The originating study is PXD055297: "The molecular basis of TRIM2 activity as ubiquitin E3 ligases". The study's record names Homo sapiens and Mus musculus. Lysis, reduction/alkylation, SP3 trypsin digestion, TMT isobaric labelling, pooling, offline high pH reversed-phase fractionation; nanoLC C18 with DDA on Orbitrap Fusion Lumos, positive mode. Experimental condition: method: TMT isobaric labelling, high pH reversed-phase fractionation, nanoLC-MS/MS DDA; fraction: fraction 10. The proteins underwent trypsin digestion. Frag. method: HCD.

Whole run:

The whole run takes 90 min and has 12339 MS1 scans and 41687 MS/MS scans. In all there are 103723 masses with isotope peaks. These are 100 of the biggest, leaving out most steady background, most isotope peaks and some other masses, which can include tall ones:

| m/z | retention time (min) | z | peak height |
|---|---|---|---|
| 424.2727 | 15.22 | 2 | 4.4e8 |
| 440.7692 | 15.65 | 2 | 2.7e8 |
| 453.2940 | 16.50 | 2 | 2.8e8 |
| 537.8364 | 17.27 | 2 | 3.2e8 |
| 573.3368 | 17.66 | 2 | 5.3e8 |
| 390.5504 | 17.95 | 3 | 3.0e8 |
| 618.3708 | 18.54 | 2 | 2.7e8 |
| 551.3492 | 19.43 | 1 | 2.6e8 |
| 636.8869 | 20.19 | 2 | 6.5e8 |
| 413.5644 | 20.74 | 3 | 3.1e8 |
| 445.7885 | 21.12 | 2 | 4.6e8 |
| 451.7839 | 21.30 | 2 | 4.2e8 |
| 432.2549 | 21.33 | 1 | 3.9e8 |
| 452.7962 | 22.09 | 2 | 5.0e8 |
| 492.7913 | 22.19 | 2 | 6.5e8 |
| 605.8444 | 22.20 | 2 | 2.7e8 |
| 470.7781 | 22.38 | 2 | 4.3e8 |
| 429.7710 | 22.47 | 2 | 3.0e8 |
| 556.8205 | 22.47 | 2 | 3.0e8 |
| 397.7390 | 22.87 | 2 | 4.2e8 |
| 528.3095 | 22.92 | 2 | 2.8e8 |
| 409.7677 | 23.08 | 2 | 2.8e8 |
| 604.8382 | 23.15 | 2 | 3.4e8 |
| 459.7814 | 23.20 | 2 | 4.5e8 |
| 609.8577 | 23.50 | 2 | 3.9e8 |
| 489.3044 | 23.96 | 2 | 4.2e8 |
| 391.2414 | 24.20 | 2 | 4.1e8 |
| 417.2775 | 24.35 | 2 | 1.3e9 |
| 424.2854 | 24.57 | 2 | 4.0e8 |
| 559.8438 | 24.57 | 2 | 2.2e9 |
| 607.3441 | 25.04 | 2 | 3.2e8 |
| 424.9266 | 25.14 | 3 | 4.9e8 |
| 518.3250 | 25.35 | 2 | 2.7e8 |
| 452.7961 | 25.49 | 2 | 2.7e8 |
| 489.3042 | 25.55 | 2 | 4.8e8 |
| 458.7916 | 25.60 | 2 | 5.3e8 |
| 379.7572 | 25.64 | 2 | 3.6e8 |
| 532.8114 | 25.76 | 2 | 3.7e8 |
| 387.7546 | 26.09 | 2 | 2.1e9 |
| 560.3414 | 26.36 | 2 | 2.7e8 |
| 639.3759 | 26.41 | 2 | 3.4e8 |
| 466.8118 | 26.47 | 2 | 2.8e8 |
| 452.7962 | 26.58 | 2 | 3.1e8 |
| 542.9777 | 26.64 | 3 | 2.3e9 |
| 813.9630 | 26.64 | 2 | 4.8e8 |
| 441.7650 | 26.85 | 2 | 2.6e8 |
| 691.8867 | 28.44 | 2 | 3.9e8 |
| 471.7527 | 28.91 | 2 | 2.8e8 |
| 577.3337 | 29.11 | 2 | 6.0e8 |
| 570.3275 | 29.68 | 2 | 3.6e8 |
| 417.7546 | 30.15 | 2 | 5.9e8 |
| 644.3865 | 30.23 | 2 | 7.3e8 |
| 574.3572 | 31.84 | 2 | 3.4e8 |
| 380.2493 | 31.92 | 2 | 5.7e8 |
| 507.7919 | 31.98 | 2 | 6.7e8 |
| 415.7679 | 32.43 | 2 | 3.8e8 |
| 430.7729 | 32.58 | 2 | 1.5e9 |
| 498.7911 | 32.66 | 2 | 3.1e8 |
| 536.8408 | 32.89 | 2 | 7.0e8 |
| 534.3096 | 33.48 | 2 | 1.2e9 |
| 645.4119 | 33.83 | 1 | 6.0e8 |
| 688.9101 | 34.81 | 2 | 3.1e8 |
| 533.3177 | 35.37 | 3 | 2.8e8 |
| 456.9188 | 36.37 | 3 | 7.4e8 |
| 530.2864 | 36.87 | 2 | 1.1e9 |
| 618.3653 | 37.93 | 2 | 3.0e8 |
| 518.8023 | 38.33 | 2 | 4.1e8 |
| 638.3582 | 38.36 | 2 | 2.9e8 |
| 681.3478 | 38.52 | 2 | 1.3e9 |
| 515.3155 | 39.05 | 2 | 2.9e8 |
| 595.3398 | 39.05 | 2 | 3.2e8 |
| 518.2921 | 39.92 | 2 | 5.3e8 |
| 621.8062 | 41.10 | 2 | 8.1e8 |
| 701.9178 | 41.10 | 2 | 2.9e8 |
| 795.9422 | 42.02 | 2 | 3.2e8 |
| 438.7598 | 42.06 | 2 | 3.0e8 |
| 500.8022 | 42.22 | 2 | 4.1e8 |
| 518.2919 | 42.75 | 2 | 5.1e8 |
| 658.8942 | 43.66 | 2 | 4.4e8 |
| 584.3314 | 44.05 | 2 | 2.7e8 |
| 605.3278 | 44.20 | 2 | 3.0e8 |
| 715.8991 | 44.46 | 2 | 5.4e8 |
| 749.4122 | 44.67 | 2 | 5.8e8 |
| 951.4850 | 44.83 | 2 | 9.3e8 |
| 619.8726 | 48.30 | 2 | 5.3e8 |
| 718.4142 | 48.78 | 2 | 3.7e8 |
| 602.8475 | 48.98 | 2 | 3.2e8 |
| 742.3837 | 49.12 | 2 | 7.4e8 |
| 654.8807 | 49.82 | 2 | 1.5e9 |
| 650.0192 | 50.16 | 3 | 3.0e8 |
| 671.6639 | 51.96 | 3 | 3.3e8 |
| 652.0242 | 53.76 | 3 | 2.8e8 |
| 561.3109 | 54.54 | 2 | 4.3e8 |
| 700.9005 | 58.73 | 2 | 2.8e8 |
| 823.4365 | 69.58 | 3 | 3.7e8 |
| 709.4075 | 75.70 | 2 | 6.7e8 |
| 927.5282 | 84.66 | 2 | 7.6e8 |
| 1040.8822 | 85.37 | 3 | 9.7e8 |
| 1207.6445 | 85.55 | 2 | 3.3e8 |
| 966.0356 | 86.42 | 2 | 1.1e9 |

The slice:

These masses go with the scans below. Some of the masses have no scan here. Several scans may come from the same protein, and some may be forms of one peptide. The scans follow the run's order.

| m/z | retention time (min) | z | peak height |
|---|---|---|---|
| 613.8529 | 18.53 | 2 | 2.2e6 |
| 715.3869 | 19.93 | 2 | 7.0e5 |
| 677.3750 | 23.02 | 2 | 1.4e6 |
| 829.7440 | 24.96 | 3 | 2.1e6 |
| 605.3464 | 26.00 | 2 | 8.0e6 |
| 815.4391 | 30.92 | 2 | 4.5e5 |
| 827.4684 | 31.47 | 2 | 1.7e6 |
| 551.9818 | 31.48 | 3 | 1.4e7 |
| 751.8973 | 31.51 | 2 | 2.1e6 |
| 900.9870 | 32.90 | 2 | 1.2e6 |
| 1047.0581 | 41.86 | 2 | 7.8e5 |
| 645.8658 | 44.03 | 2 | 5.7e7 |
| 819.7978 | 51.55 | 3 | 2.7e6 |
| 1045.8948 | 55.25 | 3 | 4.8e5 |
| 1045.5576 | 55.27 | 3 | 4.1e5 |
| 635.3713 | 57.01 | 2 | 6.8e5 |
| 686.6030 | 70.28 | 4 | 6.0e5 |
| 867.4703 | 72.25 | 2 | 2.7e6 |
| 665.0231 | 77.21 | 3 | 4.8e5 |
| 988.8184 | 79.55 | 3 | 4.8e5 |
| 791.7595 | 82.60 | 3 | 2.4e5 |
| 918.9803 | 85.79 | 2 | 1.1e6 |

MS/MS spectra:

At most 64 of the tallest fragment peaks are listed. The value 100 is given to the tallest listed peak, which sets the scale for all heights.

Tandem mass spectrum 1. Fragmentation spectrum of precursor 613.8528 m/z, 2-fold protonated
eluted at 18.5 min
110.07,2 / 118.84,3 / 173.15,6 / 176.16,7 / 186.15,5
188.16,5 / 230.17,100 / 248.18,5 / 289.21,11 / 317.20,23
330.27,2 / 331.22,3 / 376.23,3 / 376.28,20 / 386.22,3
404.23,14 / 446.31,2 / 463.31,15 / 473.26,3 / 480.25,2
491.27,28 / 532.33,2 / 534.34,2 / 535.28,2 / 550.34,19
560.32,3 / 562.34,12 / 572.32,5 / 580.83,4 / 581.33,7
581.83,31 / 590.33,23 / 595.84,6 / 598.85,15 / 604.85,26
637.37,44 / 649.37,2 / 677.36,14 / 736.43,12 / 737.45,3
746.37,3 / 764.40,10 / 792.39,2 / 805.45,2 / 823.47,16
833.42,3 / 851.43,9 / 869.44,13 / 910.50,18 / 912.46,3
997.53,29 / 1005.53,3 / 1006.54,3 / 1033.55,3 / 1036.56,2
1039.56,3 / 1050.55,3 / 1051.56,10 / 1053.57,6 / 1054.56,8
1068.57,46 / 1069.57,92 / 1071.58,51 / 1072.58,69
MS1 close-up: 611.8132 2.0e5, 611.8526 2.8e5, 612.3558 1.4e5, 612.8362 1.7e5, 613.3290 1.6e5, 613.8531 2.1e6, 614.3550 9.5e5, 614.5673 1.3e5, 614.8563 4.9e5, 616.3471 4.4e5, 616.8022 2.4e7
Sequences that fit: {"(tmt)-SSSVSSSK(tmt)": 0.99}
Source protein: DNA damage-binding protein 1 (Ddb1, Q3U1J4)
Assigned peaks: {"230.17": "tag ion", "289.21": "a1", "317.20": "b1", "376.28": "y1", "386.22": "b2-H2O", "404.23": "b2", "463.31": "y2", "473.26": "b3-H2O", "491.27": "b3", "532.33": "y3-H2O", "550.34": "y3", "562.34": "a4", "572.32": "b4-H2O", "590.33": "b4", "604.85": "prec-H2O²⁺", "637.37": "y4", "649.37": "a5", "677.36": "b5", "736.43": "y5", "764.40": "b6", "805.45": "y6-H2O", "823.47": "y6", "833.42": "b7-H2O", "851.43": "b7", "910.50": "y7"}

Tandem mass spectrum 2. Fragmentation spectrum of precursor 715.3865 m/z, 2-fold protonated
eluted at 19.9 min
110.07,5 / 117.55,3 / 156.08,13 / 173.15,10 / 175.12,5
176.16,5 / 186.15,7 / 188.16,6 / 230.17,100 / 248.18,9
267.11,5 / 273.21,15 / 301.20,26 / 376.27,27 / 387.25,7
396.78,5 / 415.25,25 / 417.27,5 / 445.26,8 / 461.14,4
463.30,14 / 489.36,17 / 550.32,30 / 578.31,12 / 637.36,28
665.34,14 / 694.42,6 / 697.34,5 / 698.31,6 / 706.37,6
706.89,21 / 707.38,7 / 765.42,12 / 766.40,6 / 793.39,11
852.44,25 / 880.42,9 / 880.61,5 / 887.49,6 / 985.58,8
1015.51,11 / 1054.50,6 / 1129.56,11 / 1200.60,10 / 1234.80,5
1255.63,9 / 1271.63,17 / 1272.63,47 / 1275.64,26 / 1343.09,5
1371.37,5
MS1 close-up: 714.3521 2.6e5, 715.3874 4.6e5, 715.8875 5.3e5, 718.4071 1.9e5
Sequences that fit: {"(tmt)-ANYSQSSSK(tmt)": 0.99}
Source protein: Centromere protein C (Cenpc, P49452)
Assigned peaks: {"230.17": "tag ion", "273.21": "a1", "301.20": "b1", "376.27": "y1", "387.25": "a2", "415.25": "b2", "463.30": "y2", "550.32": "a3", "578.31": "b3", "637.36": "y4", "665.34": "b4", "706.37": "prec-H2O²⁺", "765.42": "y5", "793.39": "b5", "852.44": "y6", "880.42": "b6", "1015.51": "y7", "1054.50": "b8", "1129.56": "y8"}

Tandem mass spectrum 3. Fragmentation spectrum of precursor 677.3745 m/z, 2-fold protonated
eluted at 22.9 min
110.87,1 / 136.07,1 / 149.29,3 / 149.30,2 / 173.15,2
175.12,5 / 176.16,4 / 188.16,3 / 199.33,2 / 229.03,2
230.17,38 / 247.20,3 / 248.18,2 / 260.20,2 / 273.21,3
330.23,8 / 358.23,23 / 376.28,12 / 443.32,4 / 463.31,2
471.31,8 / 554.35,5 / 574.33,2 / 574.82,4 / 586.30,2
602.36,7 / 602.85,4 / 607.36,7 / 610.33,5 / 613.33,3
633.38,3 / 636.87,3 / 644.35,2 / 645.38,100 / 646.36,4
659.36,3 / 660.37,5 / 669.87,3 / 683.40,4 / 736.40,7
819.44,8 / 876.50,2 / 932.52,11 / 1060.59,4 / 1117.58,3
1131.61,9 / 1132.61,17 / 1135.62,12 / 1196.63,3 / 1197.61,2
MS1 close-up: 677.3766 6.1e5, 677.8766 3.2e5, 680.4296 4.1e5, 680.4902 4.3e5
Sequences that fit: {"(tmt)-QLM(ox)EGSSK(tmt)": 0.85, "none of these": 0.15}
Source protein: 3-hydroxyisobutyryl-CoA hydrolase, mitochondrial (Hibch, Q8QZS1)
Assigned peaks: {"230.17": "tag ion", "330.23": "a1", "358.23": "b1", "376.28": "y1", "443.32": "a2", "463.31": "y2", "471.31": "b2", "554.35": "b3-CH4SO", "607.36": "y4", "645.38": "prec-CH4SO²⁺", "736.40": "y5", "819.44": "y6-CH4SO", "932.52": "y7-CH4SO"}

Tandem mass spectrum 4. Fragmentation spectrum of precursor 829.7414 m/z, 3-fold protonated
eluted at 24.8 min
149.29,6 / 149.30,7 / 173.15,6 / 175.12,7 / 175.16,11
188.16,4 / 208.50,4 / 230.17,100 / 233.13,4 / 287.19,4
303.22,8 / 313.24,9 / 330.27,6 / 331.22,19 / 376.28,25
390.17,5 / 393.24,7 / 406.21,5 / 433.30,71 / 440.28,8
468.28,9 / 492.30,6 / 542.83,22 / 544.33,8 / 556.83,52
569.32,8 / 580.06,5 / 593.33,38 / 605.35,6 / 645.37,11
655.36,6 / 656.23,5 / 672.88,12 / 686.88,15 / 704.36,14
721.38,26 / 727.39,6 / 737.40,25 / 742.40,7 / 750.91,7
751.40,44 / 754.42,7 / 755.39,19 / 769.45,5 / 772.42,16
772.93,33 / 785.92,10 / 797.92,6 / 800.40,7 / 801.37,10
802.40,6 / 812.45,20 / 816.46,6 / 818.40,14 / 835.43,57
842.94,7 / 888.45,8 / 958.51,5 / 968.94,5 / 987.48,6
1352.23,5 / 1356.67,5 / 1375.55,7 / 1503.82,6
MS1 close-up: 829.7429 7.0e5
Sequences that fit: {"(tmt)-THTGEK(tmt)PYDC(cam)DEC(cam)GK(tmt) at M+3": 0.75, "(tmt)-THTGEK(tmt)PYEC(cam)DDC(cam)GK(tmt) at M+3": 0.15}
Assigned peaks (first sequence): {"230.17": "tag ion", "303.22": "a1", "331.22": "b1", "376.28": "y1", "433.30": "y2", "440.28": "a2", "468.28": "b2", "544.33": "internal GEK(tmt)", "556.83": "b6²⁺", "569.32": "b3", "593.33": "y3", "605.35": "b7²⁺", "645.37": "internal TGEK(tmt)", "686.88": "b8²⁺", "704.36": "y4-H2O", "727.39": "a5", "755.39": "b5"}

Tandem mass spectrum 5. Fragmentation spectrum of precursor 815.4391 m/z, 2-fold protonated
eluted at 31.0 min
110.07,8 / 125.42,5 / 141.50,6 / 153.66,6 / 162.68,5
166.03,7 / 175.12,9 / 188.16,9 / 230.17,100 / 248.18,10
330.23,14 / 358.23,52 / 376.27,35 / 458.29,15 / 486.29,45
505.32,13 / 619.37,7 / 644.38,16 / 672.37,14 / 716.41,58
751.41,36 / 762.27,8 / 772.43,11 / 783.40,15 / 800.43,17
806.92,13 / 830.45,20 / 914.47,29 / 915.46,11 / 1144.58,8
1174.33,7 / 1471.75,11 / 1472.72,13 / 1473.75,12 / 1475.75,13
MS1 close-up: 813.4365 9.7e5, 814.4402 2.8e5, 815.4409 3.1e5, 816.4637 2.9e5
Sequences that fit: {"(tmt)-QQWQNPNEK(tmt)": 0.99}
Source protein: Retroelement silencing factor 1 (Resf1, Q5DTW7)
Assigned peaks: {"230.17": "tag ion", "330.23": "a1", "358.23": "b1", "376.27": "y1", "458.29": "a2", "486.29": "b2", "505.32": "y2", "644.38": "a3", "672.37": "b3", "716.41": "y4", "772.43": "a4", "783.40": "b4-NH3", "800.43": "b4", "806.92": "prec-NH3²⁺", "830.45": "y5", "914.47": "b5"}

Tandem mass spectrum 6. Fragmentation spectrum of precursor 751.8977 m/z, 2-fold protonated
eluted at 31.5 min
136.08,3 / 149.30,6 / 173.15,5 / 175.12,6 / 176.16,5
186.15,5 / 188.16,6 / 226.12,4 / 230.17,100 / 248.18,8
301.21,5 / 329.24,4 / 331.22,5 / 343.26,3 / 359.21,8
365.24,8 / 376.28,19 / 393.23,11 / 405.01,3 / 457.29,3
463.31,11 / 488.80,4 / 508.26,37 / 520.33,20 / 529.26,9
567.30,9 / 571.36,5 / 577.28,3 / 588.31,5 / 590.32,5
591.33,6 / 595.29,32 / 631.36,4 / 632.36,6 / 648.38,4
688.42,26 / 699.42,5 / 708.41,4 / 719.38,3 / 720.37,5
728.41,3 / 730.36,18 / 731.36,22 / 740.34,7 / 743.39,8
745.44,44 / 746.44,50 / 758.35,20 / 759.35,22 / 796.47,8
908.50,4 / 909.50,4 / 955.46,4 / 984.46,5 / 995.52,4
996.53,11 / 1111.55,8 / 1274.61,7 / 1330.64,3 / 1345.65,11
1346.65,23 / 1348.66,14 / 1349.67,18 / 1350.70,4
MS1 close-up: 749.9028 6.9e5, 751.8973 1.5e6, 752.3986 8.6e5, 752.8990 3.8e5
Sequences that fit: {"(tmt)-YDSYPQGSK(tmt)": 0.99}
Source protein: von Willebrand factor A domain-containing protein 5A (AW551984, Q8BGF0)
Assigned peaks: {"136.08": "imm Y", "230.17": "tag ion", "365.24": "a1", "376.28": "y1", "393.23": "b1", "463.31": "y2", "508.26": "b2", "520.33": "y3", "567.30": "a3", "577.28": "b3-H2O", "595.29": "b3", "631.36": "y4-NH3", "648.38": "y4", "728.41": "y5-NH3", "730.36": "a4", "740.34": "b4-H2O", "743.39": "prec-NH3²⁺", "745.44": "y5", "758.35": "b4", "908.50": "y6", "995.52": "y7"}

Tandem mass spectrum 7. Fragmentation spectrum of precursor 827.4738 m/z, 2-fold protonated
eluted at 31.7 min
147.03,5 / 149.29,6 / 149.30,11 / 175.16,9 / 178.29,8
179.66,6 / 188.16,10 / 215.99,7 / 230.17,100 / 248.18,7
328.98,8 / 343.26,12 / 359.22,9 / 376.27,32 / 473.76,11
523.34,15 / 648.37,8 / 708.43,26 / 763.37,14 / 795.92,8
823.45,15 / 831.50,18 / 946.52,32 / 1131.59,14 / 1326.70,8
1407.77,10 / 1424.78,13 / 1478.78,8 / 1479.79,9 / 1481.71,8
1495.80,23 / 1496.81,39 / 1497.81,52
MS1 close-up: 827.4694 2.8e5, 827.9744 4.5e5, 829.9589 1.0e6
Sequences that fit: {"(tmt)-EK(tmt)DDANFK(tmt)": 0.95}
Source protein: E3 ubiquitin-protein ligase BRE1A (Rnf20, Q5DTM8) (or a close relative)
Assigned peaks: {"230.17": "tag ion", "359.22": "b1", "376.27": "y1", "473.76": "b4²⁺", "523.34": "y2", "648.37": "y7²⁺", "708.43": "y4", "823.45": "y5", "831.50": "b3", "946.52": "b4", "1131.59": "b6"}

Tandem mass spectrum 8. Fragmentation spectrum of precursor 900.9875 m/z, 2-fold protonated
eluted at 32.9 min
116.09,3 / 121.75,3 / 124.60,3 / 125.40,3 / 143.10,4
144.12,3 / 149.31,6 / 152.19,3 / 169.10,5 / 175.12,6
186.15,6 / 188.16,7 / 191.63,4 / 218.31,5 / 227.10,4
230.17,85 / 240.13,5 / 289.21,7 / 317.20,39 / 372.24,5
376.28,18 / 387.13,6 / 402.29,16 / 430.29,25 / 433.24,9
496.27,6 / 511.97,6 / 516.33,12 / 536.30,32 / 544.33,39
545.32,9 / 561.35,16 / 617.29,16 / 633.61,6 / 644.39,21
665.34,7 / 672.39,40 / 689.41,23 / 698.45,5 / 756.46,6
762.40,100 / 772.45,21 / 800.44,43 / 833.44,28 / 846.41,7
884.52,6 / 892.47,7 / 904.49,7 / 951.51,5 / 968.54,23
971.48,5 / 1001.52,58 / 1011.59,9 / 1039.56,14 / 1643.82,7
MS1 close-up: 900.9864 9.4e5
Sequences that fit: {"(tmt)-SLNQQPAAPEC(cam)K(tmt)": 0.99}
Source protein: THO complex subunit 6 homolog (Thoc6, Q5U4D9)
Assigned peaks: {"169.10": "internal PA", "227.10": "internal PE", "230.17": "tag ion", "240.13": "internal PAA", "289.21": "a1", "317.20": "b1", "376.28": "y1", "387.13": "internal PEC(cam)", "402.29": "a2", "430.29": "b2", "516.33": "a3", "536.30": "y2", "544.33": "b3", "644.39": "a4", "665.34": "y3", "672.39": "b4", "762.40": "y4", "772.45": "a5", "800.44": "b5", "833.44": "y5", "892.47": "prec-NH3²⁺", "951.51": "b7-NH3", "968.54": "b7", "1001.52": "y7", "1039.56": "b8"}

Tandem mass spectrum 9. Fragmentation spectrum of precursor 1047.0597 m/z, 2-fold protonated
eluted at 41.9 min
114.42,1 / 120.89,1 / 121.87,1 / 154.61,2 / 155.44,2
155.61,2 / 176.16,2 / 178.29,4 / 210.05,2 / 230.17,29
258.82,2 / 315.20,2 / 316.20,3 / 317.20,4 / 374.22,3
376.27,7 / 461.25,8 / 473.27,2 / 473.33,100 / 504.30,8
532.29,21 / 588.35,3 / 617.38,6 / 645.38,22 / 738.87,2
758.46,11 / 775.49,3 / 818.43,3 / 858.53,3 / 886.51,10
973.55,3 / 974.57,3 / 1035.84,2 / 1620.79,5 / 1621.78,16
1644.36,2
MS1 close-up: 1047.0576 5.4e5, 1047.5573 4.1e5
Sequences that fit: {"(tmt)-SGSALLQSQSSTEDPK(tmt)": 0.99}
Source protein: E3 ubiquitin-protein ligase BRE1A (Rnf20, Q5DTM8)
Assigned peaks: {"230.17": "tag ion", "317.20": "b1", "374.22": "b2", "376.27": "y1", "461.25": "b3", "473.33": "y2", "504.30": "a4", "532.29": "b4", "588.35": "y3", "617.38": "a5", "645.38": "b5", "758.46": "b6", "858.53": "a7", "886.51": "b7", "973.55": "b8", "1620.79": "b14"}

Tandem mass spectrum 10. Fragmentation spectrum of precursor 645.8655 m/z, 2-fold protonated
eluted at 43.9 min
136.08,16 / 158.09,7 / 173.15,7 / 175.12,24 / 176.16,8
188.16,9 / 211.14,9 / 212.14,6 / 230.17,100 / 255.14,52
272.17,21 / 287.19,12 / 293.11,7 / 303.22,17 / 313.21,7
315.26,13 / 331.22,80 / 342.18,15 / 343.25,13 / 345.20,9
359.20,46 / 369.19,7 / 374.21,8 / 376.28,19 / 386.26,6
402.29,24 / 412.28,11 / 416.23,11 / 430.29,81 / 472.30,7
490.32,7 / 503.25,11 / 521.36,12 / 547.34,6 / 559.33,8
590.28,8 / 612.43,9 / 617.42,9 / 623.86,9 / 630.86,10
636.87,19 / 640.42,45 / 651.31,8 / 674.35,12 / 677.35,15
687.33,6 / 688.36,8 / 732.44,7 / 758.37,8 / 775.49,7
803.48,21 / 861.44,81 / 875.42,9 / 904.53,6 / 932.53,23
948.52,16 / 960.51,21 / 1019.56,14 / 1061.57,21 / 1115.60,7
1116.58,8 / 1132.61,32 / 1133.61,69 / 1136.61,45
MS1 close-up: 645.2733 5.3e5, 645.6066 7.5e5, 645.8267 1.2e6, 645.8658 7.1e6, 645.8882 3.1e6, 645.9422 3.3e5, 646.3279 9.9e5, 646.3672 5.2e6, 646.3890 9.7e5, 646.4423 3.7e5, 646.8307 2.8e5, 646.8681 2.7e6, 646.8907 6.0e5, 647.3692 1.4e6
Sequences that fit: {"(tmt)-TVPLYESPR": 0.99}
Source protein: DNA damage-binding protein 1 (Ddb1, Q3U1J4)
Assigned peaks: {"136.08": "imm Y", "158.09": "y1-NH3", "175.12": "y1", "211.14": "internal PL", "230.17": "tag ion", "255.14": "y2-NH3", "272.17": "y2", "293.11": "internal YE", "303.22": "a1", "331.22": "b1", "342.18": "y3-NH3", "359.20": "y3", "374.21": "internal PLY", "402.29": "a2", "412.28": "b2-H2O", "430.29": "b2", "503.25": "internal PLYE", "590.28": "internal PLYES", "612.43": "a4", "636.87": "prec-H2O²⁺", "640.42": "b4", "651.31": "y5", "687.33": "internal PLYESP", "775.49": "a5", "803.48": "b5", "861.44": "y7", "904.53": "a6", "932.53": "b6", "960.51": "y8", "1019.56": "b7"}

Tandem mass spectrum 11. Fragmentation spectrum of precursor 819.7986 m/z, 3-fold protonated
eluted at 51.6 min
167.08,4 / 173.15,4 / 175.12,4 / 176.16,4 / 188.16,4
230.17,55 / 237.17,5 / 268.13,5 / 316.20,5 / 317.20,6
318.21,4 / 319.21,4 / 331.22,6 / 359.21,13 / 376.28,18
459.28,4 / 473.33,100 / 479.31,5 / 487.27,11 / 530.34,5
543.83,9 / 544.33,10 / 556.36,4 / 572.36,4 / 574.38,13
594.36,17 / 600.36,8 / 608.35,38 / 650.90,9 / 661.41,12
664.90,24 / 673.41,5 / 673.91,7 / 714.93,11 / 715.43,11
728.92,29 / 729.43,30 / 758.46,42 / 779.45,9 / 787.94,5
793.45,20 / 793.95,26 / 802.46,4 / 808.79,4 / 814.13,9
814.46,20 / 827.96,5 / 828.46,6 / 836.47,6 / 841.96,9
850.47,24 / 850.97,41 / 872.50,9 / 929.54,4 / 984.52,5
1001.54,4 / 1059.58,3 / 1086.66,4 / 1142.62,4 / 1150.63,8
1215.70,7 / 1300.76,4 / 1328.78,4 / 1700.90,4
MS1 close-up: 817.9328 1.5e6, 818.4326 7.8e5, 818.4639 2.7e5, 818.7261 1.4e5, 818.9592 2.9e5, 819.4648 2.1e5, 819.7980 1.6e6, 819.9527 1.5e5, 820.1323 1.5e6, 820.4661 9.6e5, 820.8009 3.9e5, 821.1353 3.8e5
Sequences that fit: {"(tmt)-EQLK(tmt)EELQENPSTPK(tmt)": 0.99}
Source protein: Serine/threonine-protein kinase TAO2 (Taok2, Q6ZQ29)
Assigned peaks: {"230.17": "tag ion", "237.17": "y2²⁺", "331.22": "a1", "359.21": "b1", "376.28": "y1", "459.28": "a2", "473.33": "y2", "479.31": "b4²⁺", "487.27": "b2", "543.83": "b5²⁺", "544.33": "b5²⁺ 13C", "556.36": "y3-H2O", "572.36": "a3", "574.38": "y3", "600.36": "b3", "608.35": "b6²⁺", "661.41": "y4", "664.90": "b7²⁺", "728.92": "b8²⁺", "729.43": "b8²⁺ 13C", "758.46": "y5", "793.45": "b9²⁺", "793.95": "b9²⁺ 13C", "814.13": "prec-NH3³⁺", "814.46": "prec-NH3³⁺ 13C", "841.96": "b10-NH3²⁺", "850.47": "b10²⁺", "850.97": "b10²⁺ 13C", "872.50": "y6", "984.52": "y7-NH3", "1001.54": "y7", "1086.66": "b5", "1215.70": "b6", "1328.78": "b7"}

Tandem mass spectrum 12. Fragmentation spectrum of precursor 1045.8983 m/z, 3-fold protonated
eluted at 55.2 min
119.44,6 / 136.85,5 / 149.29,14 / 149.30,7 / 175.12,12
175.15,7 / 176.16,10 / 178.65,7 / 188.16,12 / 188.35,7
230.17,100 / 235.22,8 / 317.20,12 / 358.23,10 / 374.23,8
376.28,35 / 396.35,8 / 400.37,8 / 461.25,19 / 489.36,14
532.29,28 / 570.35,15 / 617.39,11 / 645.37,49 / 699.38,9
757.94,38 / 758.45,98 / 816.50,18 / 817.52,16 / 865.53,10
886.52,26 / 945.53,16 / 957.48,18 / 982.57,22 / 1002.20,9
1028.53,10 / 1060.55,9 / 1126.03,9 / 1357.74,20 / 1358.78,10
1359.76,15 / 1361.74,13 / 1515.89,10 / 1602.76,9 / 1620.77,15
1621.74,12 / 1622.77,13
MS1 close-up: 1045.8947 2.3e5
Sequences that fit: {"(tmt)-SGSALLQSQSSTEDPK(tmt)DEPTELK(tmt) at M+1": 0.99}
Source protein: E3 ubiquitin-protein ligase BRE1A (Rnf20, Q5DTM8)
Assigned peaks: {"230.17": "tag ion", "317.20": "b1", "374.23": "b2", "376.28": "y1", "461.25": "b3", "489.36": "y2", "532.29": "b4", "570.35": "internal DPK(tmt)", "645.37": "b5", "699.38": "internal EDPK(tmt)", "757.94": "y9²⁺", "758.45": "b6", "816.50": "y5", "886.52": "b7", "945.53": "y6", "1602.76": "b14-H2O", "1620.77": "b14"}

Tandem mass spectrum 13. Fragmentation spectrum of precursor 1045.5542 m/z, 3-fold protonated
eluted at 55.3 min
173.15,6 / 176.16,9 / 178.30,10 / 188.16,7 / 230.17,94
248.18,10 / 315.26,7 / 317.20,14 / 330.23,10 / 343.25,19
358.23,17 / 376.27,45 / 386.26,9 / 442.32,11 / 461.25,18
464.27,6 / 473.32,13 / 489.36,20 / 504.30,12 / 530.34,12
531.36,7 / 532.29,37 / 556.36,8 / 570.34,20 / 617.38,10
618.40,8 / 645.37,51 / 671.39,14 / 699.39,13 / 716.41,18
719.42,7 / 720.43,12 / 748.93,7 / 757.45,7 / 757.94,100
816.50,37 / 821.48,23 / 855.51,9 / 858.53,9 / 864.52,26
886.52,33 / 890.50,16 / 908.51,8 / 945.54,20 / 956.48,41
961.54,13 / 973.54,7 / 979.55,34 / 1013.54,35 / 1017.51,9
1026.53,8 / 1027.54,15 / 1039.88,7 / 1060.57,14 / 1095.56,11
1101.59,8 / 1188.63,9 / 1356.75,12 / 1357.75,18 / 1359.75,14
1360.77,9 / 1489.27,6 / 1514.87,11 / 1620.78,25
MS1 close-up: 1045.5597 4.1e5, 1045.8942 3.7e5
Against scan 9, this peptide measures about 1041.54 Da heavier. The peaks in common include scan 9's b1, b3, b4, b5, b7, b8, b14 and y1. Moved by the same mass: scan 9's y2 to 1514.87 (y9 here).
Sequences that fit: {"(tmt)-SGSALLQSQSSTEDPK(tmt)DEPTELK(tmt)": 0.90}
Source protein: E3 ubiquitin-protein ligase BRE1A (Rnf20, Q5DTM8)
Assigned peaks: {"230.17": "tag ion", "317.20": "b1", "376.27": "y1", "461.25": "b3", "464.27": "y6-H2O²⁺", "489.36": "y2", "504.30": "a4", "532.29": "b4", "570.34": "internal DPK(tmt)", "617.38": "a5", "618.40": "y3", "645.37": "b5", "699.39": "internal EDPK(tmt)", "748.93": "y9-H2O²⁺", "757.94": "y9²⁺", "816.50": "y5", "858.53": "a7", "886.52": "b7", "945.54": "y6", "973.54": "b8", "1039.88": "prec-NH3³⁺", "1060.57": "y7", "1095.56": "b17²⁺", "1101.59": "b9", "1188.63": "b10", "1514.87": "y9", "1620.78": "b14"}

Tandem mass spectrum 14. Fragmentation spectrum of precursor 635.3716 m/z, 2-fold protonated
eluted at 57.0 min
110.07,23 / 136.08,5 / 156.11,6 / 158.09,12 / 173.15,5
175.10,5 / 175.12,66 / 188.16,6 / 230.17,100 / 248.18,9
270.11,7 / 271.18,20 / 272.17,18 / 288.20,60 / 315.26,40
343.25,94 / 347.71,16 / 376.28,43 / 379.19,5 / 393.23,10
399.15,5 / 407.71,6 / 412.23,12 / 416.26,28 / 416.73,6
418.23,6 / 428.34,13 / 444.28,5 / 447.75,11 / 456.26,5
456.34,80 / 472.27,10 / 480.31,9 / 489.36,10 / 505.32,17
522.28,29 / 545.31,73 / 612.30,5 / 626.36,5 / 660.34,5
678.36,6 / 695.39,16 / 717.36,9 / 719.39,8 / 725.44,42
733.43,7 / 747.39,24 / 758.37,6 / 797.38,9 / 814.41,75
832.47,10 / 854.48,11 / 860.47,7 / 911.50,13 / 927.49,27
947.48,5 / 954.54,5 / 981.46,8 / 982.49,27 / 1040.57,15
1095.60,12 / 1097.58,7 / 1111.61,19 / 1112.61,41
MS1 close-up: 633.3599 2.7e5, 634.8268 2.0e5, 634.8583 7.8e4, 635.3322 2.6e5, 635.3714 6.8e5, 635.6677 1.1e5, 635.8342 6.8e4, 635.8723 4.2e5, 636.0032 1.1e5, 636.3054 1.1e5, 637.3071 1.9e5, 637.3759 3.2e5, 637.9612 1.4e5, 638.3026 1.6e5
Sequences that fit: {"(tmt)-LLPGDEGALR": 0.99}
Source protein: Ectopic P granules protein 5 homolog (Epg5, Q80TA9)
Assigned peaks: {"158.09": "y1-NH3", "175.12": "y1", "230.17": "tag ion", "270.11": "internal PGD", "271.18": "y2-NH3", "288.20": "y2", "315.26": "a1", "343.25": "b1", "399.15": "internal PGDE", "407.71": "y8²⁺", "416.26": "y4", "428.34": "a2", "456.34": "b2", "545.31": "y5", "717.36": "y7", "725.44": "b5", "797.38": "y8-NH3", "814.41": "y8", "854.48": "b6", "911.50": "b7", "927.49": "y9"}

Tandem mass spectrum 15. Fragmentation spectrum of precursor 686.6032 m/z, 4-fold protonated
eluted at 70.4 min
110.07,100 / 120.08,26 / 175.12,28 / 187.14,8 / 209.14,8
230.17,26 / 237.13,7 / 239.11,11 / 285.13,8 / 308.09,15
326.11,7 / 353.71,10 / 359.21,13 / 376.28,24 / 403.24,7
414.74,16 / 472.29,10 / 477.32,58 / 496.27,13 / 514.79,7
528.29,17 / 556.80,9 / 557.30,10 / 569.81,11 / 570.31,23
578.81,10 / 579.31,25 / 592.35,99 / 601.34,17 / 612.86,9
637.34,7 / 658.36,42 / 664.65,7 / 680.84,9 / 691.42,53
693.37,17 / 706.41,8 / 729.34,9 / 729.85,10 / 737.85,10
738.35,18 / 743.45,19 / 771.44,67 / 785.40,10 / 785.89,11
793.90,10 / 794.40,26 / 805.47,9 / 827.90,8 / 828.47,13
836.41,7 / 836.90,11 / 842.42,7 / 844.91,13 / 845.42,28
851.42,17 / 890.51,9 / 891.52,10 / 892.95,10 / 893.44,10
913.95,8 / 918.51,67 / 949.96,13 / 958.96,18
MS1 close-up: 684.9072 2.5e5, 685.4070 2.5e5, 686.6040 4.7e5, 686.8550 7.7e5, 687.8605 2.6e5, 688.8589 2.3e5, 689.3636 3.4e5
Sequences that fit: {"(tmt)-ELEGLFHTIDSDNTNHVDTK(tmt)": 0.99}
Source protein: N-terminal EF-hand calcium-binding protein 2 (Necab2, Q91ZP9)
Assigned peaks: {"110.07": "imm H", "120.08": "imm F", "209.14": "internal HV-CO", "230.17": "tag ion", "237.13": "internal HV", "239.11": "internal HT", "285.13": "internal FH", "359.21": "b1", "376.28": "y1", "414.74": "y5²⁺", "472.29": "b2", "477.32": "y2", "528.29": "b7²⁺", "569.81": "b8-H2O²⁺", "570.31": "y8-H2O²⁺", "578.81": "b8²⁺", "579.31": "y8²⁺", "592.35": "y3", "601.34": "b3", "658.36": "b4", "691.42": "y4", "729.34": "y11-NH3²⁺", "729.85": "y11-NH3²⁺ 13C", "737.85": "y11²⁺", "738.35": "y11²⁺ 13C", "743.45": "a5", "771.44": "b5", "793.90": "b12²⁺", "794.40": "y12²⁺", "836.41": "y13-NH3²⁺", "836.90": "y13-NH3²⁺ 13C", "844.91": "y13²⁺", "890.51": "a6", "891.52": "a6 13C", "918.51": "b6", "949.96": "b15-NH3²⁺"}

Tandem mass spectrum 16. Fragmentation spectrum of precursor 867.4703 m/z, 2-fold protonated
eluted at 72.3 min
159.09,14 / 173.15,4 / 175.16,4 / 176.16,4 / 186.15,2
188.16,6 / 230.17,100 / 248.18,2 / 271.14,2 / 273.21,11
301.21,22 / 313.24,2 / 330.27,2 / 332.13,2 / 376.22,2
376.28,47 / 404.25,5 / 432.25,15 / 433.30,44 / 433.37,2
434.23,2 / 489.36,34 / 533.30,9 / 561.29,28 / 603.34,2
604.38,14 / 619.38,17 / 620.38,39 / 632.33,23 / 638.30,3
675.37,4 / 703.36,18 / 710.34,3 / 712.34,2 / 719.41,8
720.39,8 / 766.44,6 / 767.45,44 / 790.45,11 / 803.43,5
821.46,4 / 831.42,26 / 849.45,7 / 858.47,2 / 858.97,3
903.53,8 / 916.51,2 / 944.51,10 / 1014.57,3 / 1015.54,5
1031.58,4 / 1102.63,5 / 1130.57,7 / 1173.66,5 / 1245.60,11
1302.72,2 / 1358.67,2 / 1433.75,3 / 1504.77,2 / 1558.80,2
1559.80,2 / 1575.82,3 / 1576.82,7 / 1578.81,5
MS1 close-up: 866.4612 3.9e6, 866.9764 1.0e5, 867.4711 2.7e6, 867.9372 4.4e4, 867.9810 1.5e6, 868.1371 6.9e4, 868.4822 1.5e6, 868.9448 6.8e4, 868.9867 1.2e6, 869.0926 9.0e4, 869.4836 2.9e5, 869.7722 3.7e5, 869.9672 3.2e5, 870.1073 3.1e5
Sequences that fit: {"(tmt)-AMEAAQLADDLK(tmt)": 0.90}
Source protein: E3 ubiquitin-protein ligase BRE1A (Rnf20, Q5DTM8)
Assigned peaks: {"230.17": "tag ion", "271.14": "internal AAQ", "273.21": "a1", "301.21": "b1", "332.13": "internal MEA", "376.28": "y1", "404.25": "a2", "432.25": "b2", "489.36": "y2", "533.30": "a3", "561.29": "b3", "604.38": "y3", "632.33": "b4", "675.37": "a5", "703.36": "b5", "719.41": "y4", "790.45": "y5", "803.43": "a6", "831.42": "b6", "858.47": "prec-H2O²⁺", "858.97": "prec-NH3²⁺", "903.53": "y6", "916.51": "a7", "944.51": "b7", "1014.57": "y7-NH3", "1015.54": "b8", "1031.58": "y7", "1102.63": "y8", "1130.57": "b9", "1173.66": "y9", "1245.60": "b10", "1302.72": "y10", "1358.67": "b11", "1433.75": "y11"}

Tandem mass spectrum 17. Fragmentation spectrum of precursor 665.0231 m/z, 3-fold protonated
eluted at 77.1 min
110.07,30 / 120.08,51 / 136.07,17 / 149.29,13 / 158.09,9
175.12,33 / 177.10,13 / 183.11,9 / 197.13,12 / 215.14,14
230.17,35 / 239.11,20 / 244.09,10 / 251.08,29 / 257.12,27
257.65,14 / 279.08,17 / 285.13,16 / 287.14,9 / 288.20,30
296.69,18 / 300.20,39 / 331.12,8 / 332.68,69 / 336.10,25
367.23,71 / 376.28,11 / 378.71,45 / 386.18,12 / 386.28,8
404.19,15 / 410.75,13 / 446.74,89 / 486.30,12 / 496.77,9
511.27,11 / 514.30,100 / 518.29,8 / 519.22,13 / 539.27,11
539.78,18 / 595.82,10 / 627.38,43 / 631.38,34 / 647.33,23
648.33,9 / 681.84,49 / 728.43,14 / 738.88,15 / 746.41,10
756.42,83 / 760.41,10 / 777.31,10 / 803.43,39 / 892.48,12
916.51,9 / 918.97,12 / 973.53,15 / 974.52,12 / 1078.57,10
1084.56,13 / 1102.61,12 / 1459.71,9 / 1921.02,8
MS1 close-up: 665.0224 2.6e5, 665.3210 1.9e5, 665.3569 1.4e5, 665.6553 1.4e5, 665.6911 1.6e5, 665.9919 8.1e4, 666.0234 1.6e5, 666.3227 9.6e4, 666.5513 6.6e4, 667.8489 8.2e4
Sequences that fit: {"(tmt)-RYDLDQGLGDLLTER": 0.99}
Source protein: E3 ubiquitin-protein ligase BRE1A (Rnf20, Q5DTM8)
Assigned peaks: {"136.07": "imm Y", "158.09": "y1-NH3", "175.12": "y1", "230.17": "tag ion", "287.14": "y2-NH3", "332.68": "b3²⁺", "386.28": "b1", "446.74": "b5²⁺", "518.29": "y4", "539.27": "b7²⁺", "595.82": "b8²⁺", "631.38": "y5", "647.33": "b3-NH3", "681.84": "b10²⁺", "746.41": "y6", "760.41": "b4-NH3", "803.43": "y7", "892.48": "b5", "916.51": "y8", "973.53": "y9", "1084.56": "y10-NH3"}

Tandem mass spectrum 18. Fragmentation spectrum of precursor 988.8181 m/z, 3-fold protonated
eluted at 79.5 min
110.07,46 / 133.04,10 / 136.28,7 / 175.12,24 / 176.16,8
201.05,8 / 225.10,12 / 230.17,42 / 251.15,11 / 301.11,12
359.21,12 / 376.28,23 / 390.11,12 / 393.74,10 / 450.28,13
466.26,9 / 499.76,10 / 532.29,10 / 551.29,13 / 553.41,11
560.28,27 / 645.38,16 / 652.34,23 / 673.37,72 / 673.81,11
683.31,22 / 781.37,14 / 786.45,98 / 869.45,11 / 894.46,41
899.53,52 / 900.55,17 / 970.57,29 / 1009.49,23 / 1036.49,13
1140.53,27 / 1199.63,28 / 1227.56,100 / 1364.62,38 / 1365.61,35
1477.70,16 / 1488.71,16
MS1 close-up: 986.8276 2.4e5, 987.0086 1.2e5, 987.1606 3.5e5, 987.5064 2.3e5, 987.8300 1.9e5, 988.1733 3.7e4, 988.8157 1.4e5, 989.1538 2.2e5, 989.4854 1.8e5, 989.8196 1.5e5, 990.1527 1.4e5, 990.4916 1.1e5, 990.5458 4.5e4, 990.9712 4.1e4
Sequences that fit: {"(tmt)-ENSLILAGGDC(cam)QLHSMDLETGAFTR": 0.99}
Source protein: THO complex subunit 6 homolog (Thoc6, Q5U4D9)
Assigned peaks: {"110.07": "imm H", "133.04": "imm C(cam)", "175.12": "y1", "225.10": "internal HS", "230.17": "tag ion", "251.15": "internal LH", "301.11": "internal AGGD", "359.21": "b1", "390.11": "internal GGDC(cam)", "532.29": "a3", "551.29": "y5", "560.28": "b3", "652.34": "y6", "673.37": "b4", "673.81": "y12-H2O²⁺", "786.45": "b5", "869.45": "b14²⁺", "894.46": "y8", "899.53": "b6", "970.57": "b7", "1009.49": "y9", "1140.53": "y10", "1199.63": "b10", "1227.56": "y11", "1364.62": "y12", "1477.70": "y13"}

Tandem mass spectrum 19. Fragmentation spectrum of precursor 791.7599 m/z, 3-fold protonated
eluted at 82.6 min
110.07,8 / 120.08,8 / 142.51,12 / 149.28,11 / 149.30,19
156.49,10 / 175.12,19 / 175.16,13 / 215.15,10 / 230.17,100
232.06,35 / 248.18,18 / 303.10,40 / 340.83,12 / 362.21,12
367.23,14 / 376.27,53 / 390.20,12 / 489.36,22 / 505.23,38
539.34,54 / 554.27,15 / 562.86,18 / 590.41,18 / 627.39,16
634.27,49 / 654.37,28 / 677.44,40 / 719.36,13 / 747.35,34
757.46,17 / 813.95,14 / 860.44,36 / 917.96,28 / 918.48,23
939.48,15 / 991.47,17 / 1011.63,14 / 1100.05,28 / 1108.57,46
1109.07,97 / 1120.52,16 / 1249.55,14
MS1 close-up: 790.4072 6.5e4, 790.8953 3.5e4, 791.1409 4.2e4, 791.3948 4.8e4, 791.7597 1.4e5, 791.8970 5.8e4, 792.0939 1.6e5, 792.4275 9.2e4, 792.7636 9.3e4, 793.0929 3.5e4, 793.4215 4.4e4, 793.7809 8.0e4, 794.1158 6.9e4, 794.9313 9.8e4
Sequences that fit: {"(tmt)-C(cam)DEILMEEIK(tmt)DYK(tmt)": 0.99}
Source protein: E3 ubiquitin-protein ligase BRE1A (Rnf20, Q5DTM8)
Assigned peaks: {"230.17": "tag ion", "362.21": "a1", "376.27": "y1", "390.20": "b1", "505.23": "b2", "539.34": "y2", "562.86": "y5²⁺", "627.39": "y6²⁺", "634.27": "b3", "654.37": "y3", "719.36": "a4", "747.35": "b4", "813.95": "y9²⁺", "860.44": "b5", "917.96": "b11²⁺", "991.47": "b6", "1011.63": "y4", "1120.52": "b7", "1249.55": "b8"}

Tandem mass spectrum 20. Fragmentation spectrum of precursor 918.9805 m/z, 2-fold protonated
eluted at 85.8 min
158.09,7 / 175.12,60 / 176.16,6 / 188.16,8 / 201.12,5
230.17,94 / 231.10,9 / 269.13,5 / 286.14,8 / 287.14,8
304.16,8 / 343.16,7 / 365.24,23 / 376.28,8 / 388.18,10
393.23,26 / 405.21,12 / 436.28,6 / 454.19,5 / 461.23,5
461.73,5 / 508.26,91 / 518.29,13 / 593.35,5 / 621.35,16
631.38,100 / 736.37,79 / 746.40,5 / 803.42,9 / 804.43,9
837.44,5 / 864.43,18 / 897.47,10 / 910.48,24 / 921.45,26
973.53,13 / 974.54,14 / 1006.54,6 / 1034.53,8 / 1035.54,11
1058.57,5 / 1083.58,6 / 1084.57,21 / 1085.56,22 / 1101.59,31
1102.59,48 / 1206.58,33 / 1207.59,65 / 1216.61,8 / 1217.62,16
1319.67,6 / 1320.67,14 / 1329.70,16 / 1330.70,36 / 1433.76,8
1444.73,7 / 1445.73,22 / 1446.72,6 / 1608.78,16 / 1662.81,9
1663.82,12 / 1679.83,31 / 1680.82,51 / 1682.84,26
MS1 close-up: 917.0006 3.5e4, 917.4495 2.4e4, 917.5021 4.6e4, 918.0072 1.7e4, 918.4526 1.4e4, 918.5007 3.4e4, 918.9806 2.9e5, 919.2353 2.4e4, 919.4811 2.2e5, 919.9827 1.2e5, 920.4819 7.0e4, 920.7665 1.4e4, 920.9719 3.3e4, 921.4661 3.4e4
Relative to scan 17, the neutral mass is about 156.10 Da lighter. Recurring here: that scan's y1, y4, y5, y6, y7 and y9. Shifted by that mass: that scan's b5 to 736.37 (b4 here).
Sequences that fit: {"(tmt)-YDLDQGLGDLLTER": 0.99}
Source protein: E3 ubiquitin-protein ligase BRE1A (Rnf20, Q5DTM8)
Assigned peaks: {"158.09": "y1-NH3", "175.12": "y1", "230.17": "tag ion", "231.10": "internal TE", "286.14": "internal LGD", "287.14": "y2-NH3", "304.16": "y2", "343.16": "internal GLGD", "365.24": "a1", "388.18": "y3-NH3", "393.23": "b1", "405.21": "y3", "508.26": "b2", "518.29": "y4", "593.35": "a3", "621.35": "b3", "631.38": "y5", "736.37": "b4", "746.40": "y6", "803.42": "y7", "804.43": "y7 13C", "864.43": "b5", "910.48": "prec-NH3²⁺", "921.45": "b6", "973.53": "y9", "974.54": "y9 13C", "1006.54": "a7", "1034.53": "b7", "1035.54": "b7 13C", "1083.58": "y10-H2O", "1084.57": "y10-NH3", "1101.59": "y10", "1206.58": "b9", "1216.61": "y11", "1319.67": "b10", "1329.70": "y12", "1444.73": "y13"}

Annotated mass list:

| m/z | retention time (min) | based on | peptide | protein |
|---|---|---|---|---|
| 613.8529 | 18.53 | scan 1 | (tmt)-SSSVSSSK(tmt) | Ddb1 |
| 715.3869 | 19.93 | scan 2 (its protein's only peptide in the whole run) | (tmt)-ANYSQSSSK(tmt) | Cenpc (rests on one peptide) |
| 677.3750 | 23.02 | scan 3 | (tmt)-QLM(ox)EGSSK(tmt) | Hibch |
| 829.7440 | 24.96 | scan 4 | (tmt)-THTGEK(tmt)PYDC(cam)DEC(cam)GK(tmt) at M+3 (uncertain) | - |
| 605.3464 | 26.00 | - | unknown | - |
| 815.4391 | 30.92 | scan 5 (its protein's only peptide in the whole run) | (tmt)-QQWQNPNEK(tmt) | Resf1 (rests on one peptide) |
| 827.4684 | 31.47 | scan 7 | (tmt)-EK(tmt)DDANFK(tmt) | Rnf20 (or a close relative) |
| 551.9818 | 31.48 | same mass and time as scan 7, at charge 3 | (tmt)-EK(tmt)DDANFK(tmt) | Rnf20 (or a close relative) |
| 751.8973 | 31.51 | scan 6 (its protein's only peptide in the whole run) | (tmt)-YDSYPQGSK(tmt) | von Willebrand factor A domain-containing protein 5A (Q8BGF0) (rests on one peptide) |
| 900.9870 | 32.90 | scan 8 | (tmt)-SLNQQPAAPEC(cam)K(tmt) | Thoc6 |
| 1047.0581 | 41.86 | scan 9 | (tmt)-SGSALLQSQSSTEDPK(tmt) | Rnf20 |
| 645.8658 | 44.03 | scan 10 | (tmt)-TVPLYESPR | Ddb1 |
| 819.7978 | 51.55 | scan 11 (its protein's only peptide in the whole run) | (tmt)-EQLK(tmt)EELQENPSTPK(tmt) | Taok2 (rests on one peptide) |
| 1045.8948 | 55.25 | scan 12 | (tmt)-SGSALLQSQSSTEDPK(tmt)DEPTELK(tmt) at M+1 | Rnf20 |
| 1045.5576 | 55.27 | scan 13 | (tmt)-SGSALLQSQSSTEDPK(tmt)DEPTELK(tmt) | Rnf20 |
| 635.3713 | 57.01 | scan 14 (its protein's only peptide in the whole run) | (tmt)-LLPGDEGALR | Epg5 (rests on one peptide) |
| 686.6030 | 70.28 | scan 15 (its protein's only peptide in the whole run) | (tmt)-ELEGLFHTIDSDNTNHVDTK(tmt) | Necab2 (rests on one peptide) |
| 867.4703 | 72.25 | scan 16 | (tmt)-AMEAAQLADDLK(tmt) | Rnf20 |
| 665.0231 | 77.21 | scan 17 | (tmt)-RYDLDQGLGDLLTER | Rnf20 |
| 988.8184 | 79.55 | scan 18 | (tmt)-ENSLILAGGDC(cam)QLHSMDLETGAFTR | Thoc6 |
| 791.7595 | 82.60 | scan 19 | (tmt)-C(cam)DEILMEEIK(tmt)DYK(tmt) | Rnf20 |
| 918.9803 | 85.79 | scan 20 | (tmt)-YDLDQGLGDLLTER | Rnf20 |

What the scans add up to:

- Scans 1 and 10: 2 peptides of DNA damage-binding protein 1 (Ddb1, Q3U1J4). These scans cover residues 714-722 and 762-769 of its 1140 residues.
- Scans 7, 9, 12, 13, 16, 17, 19 and 20: 7 peptides of E3 ubiquitin-protein ligase BRE1A (Rnf20, Q5DTM8). These scans cover residues 110-124, 515-537, 753-760, 835-846 and 903-915 of its 973 residues. 1 of the peptides could also come from a close relative.
- Scans 8 and 18: 2 peptides of THO complex subunit 6 homolog (Thoc6, Q5U4D9). These scans cover residues 138-162 and 304-315 of its 341 residues.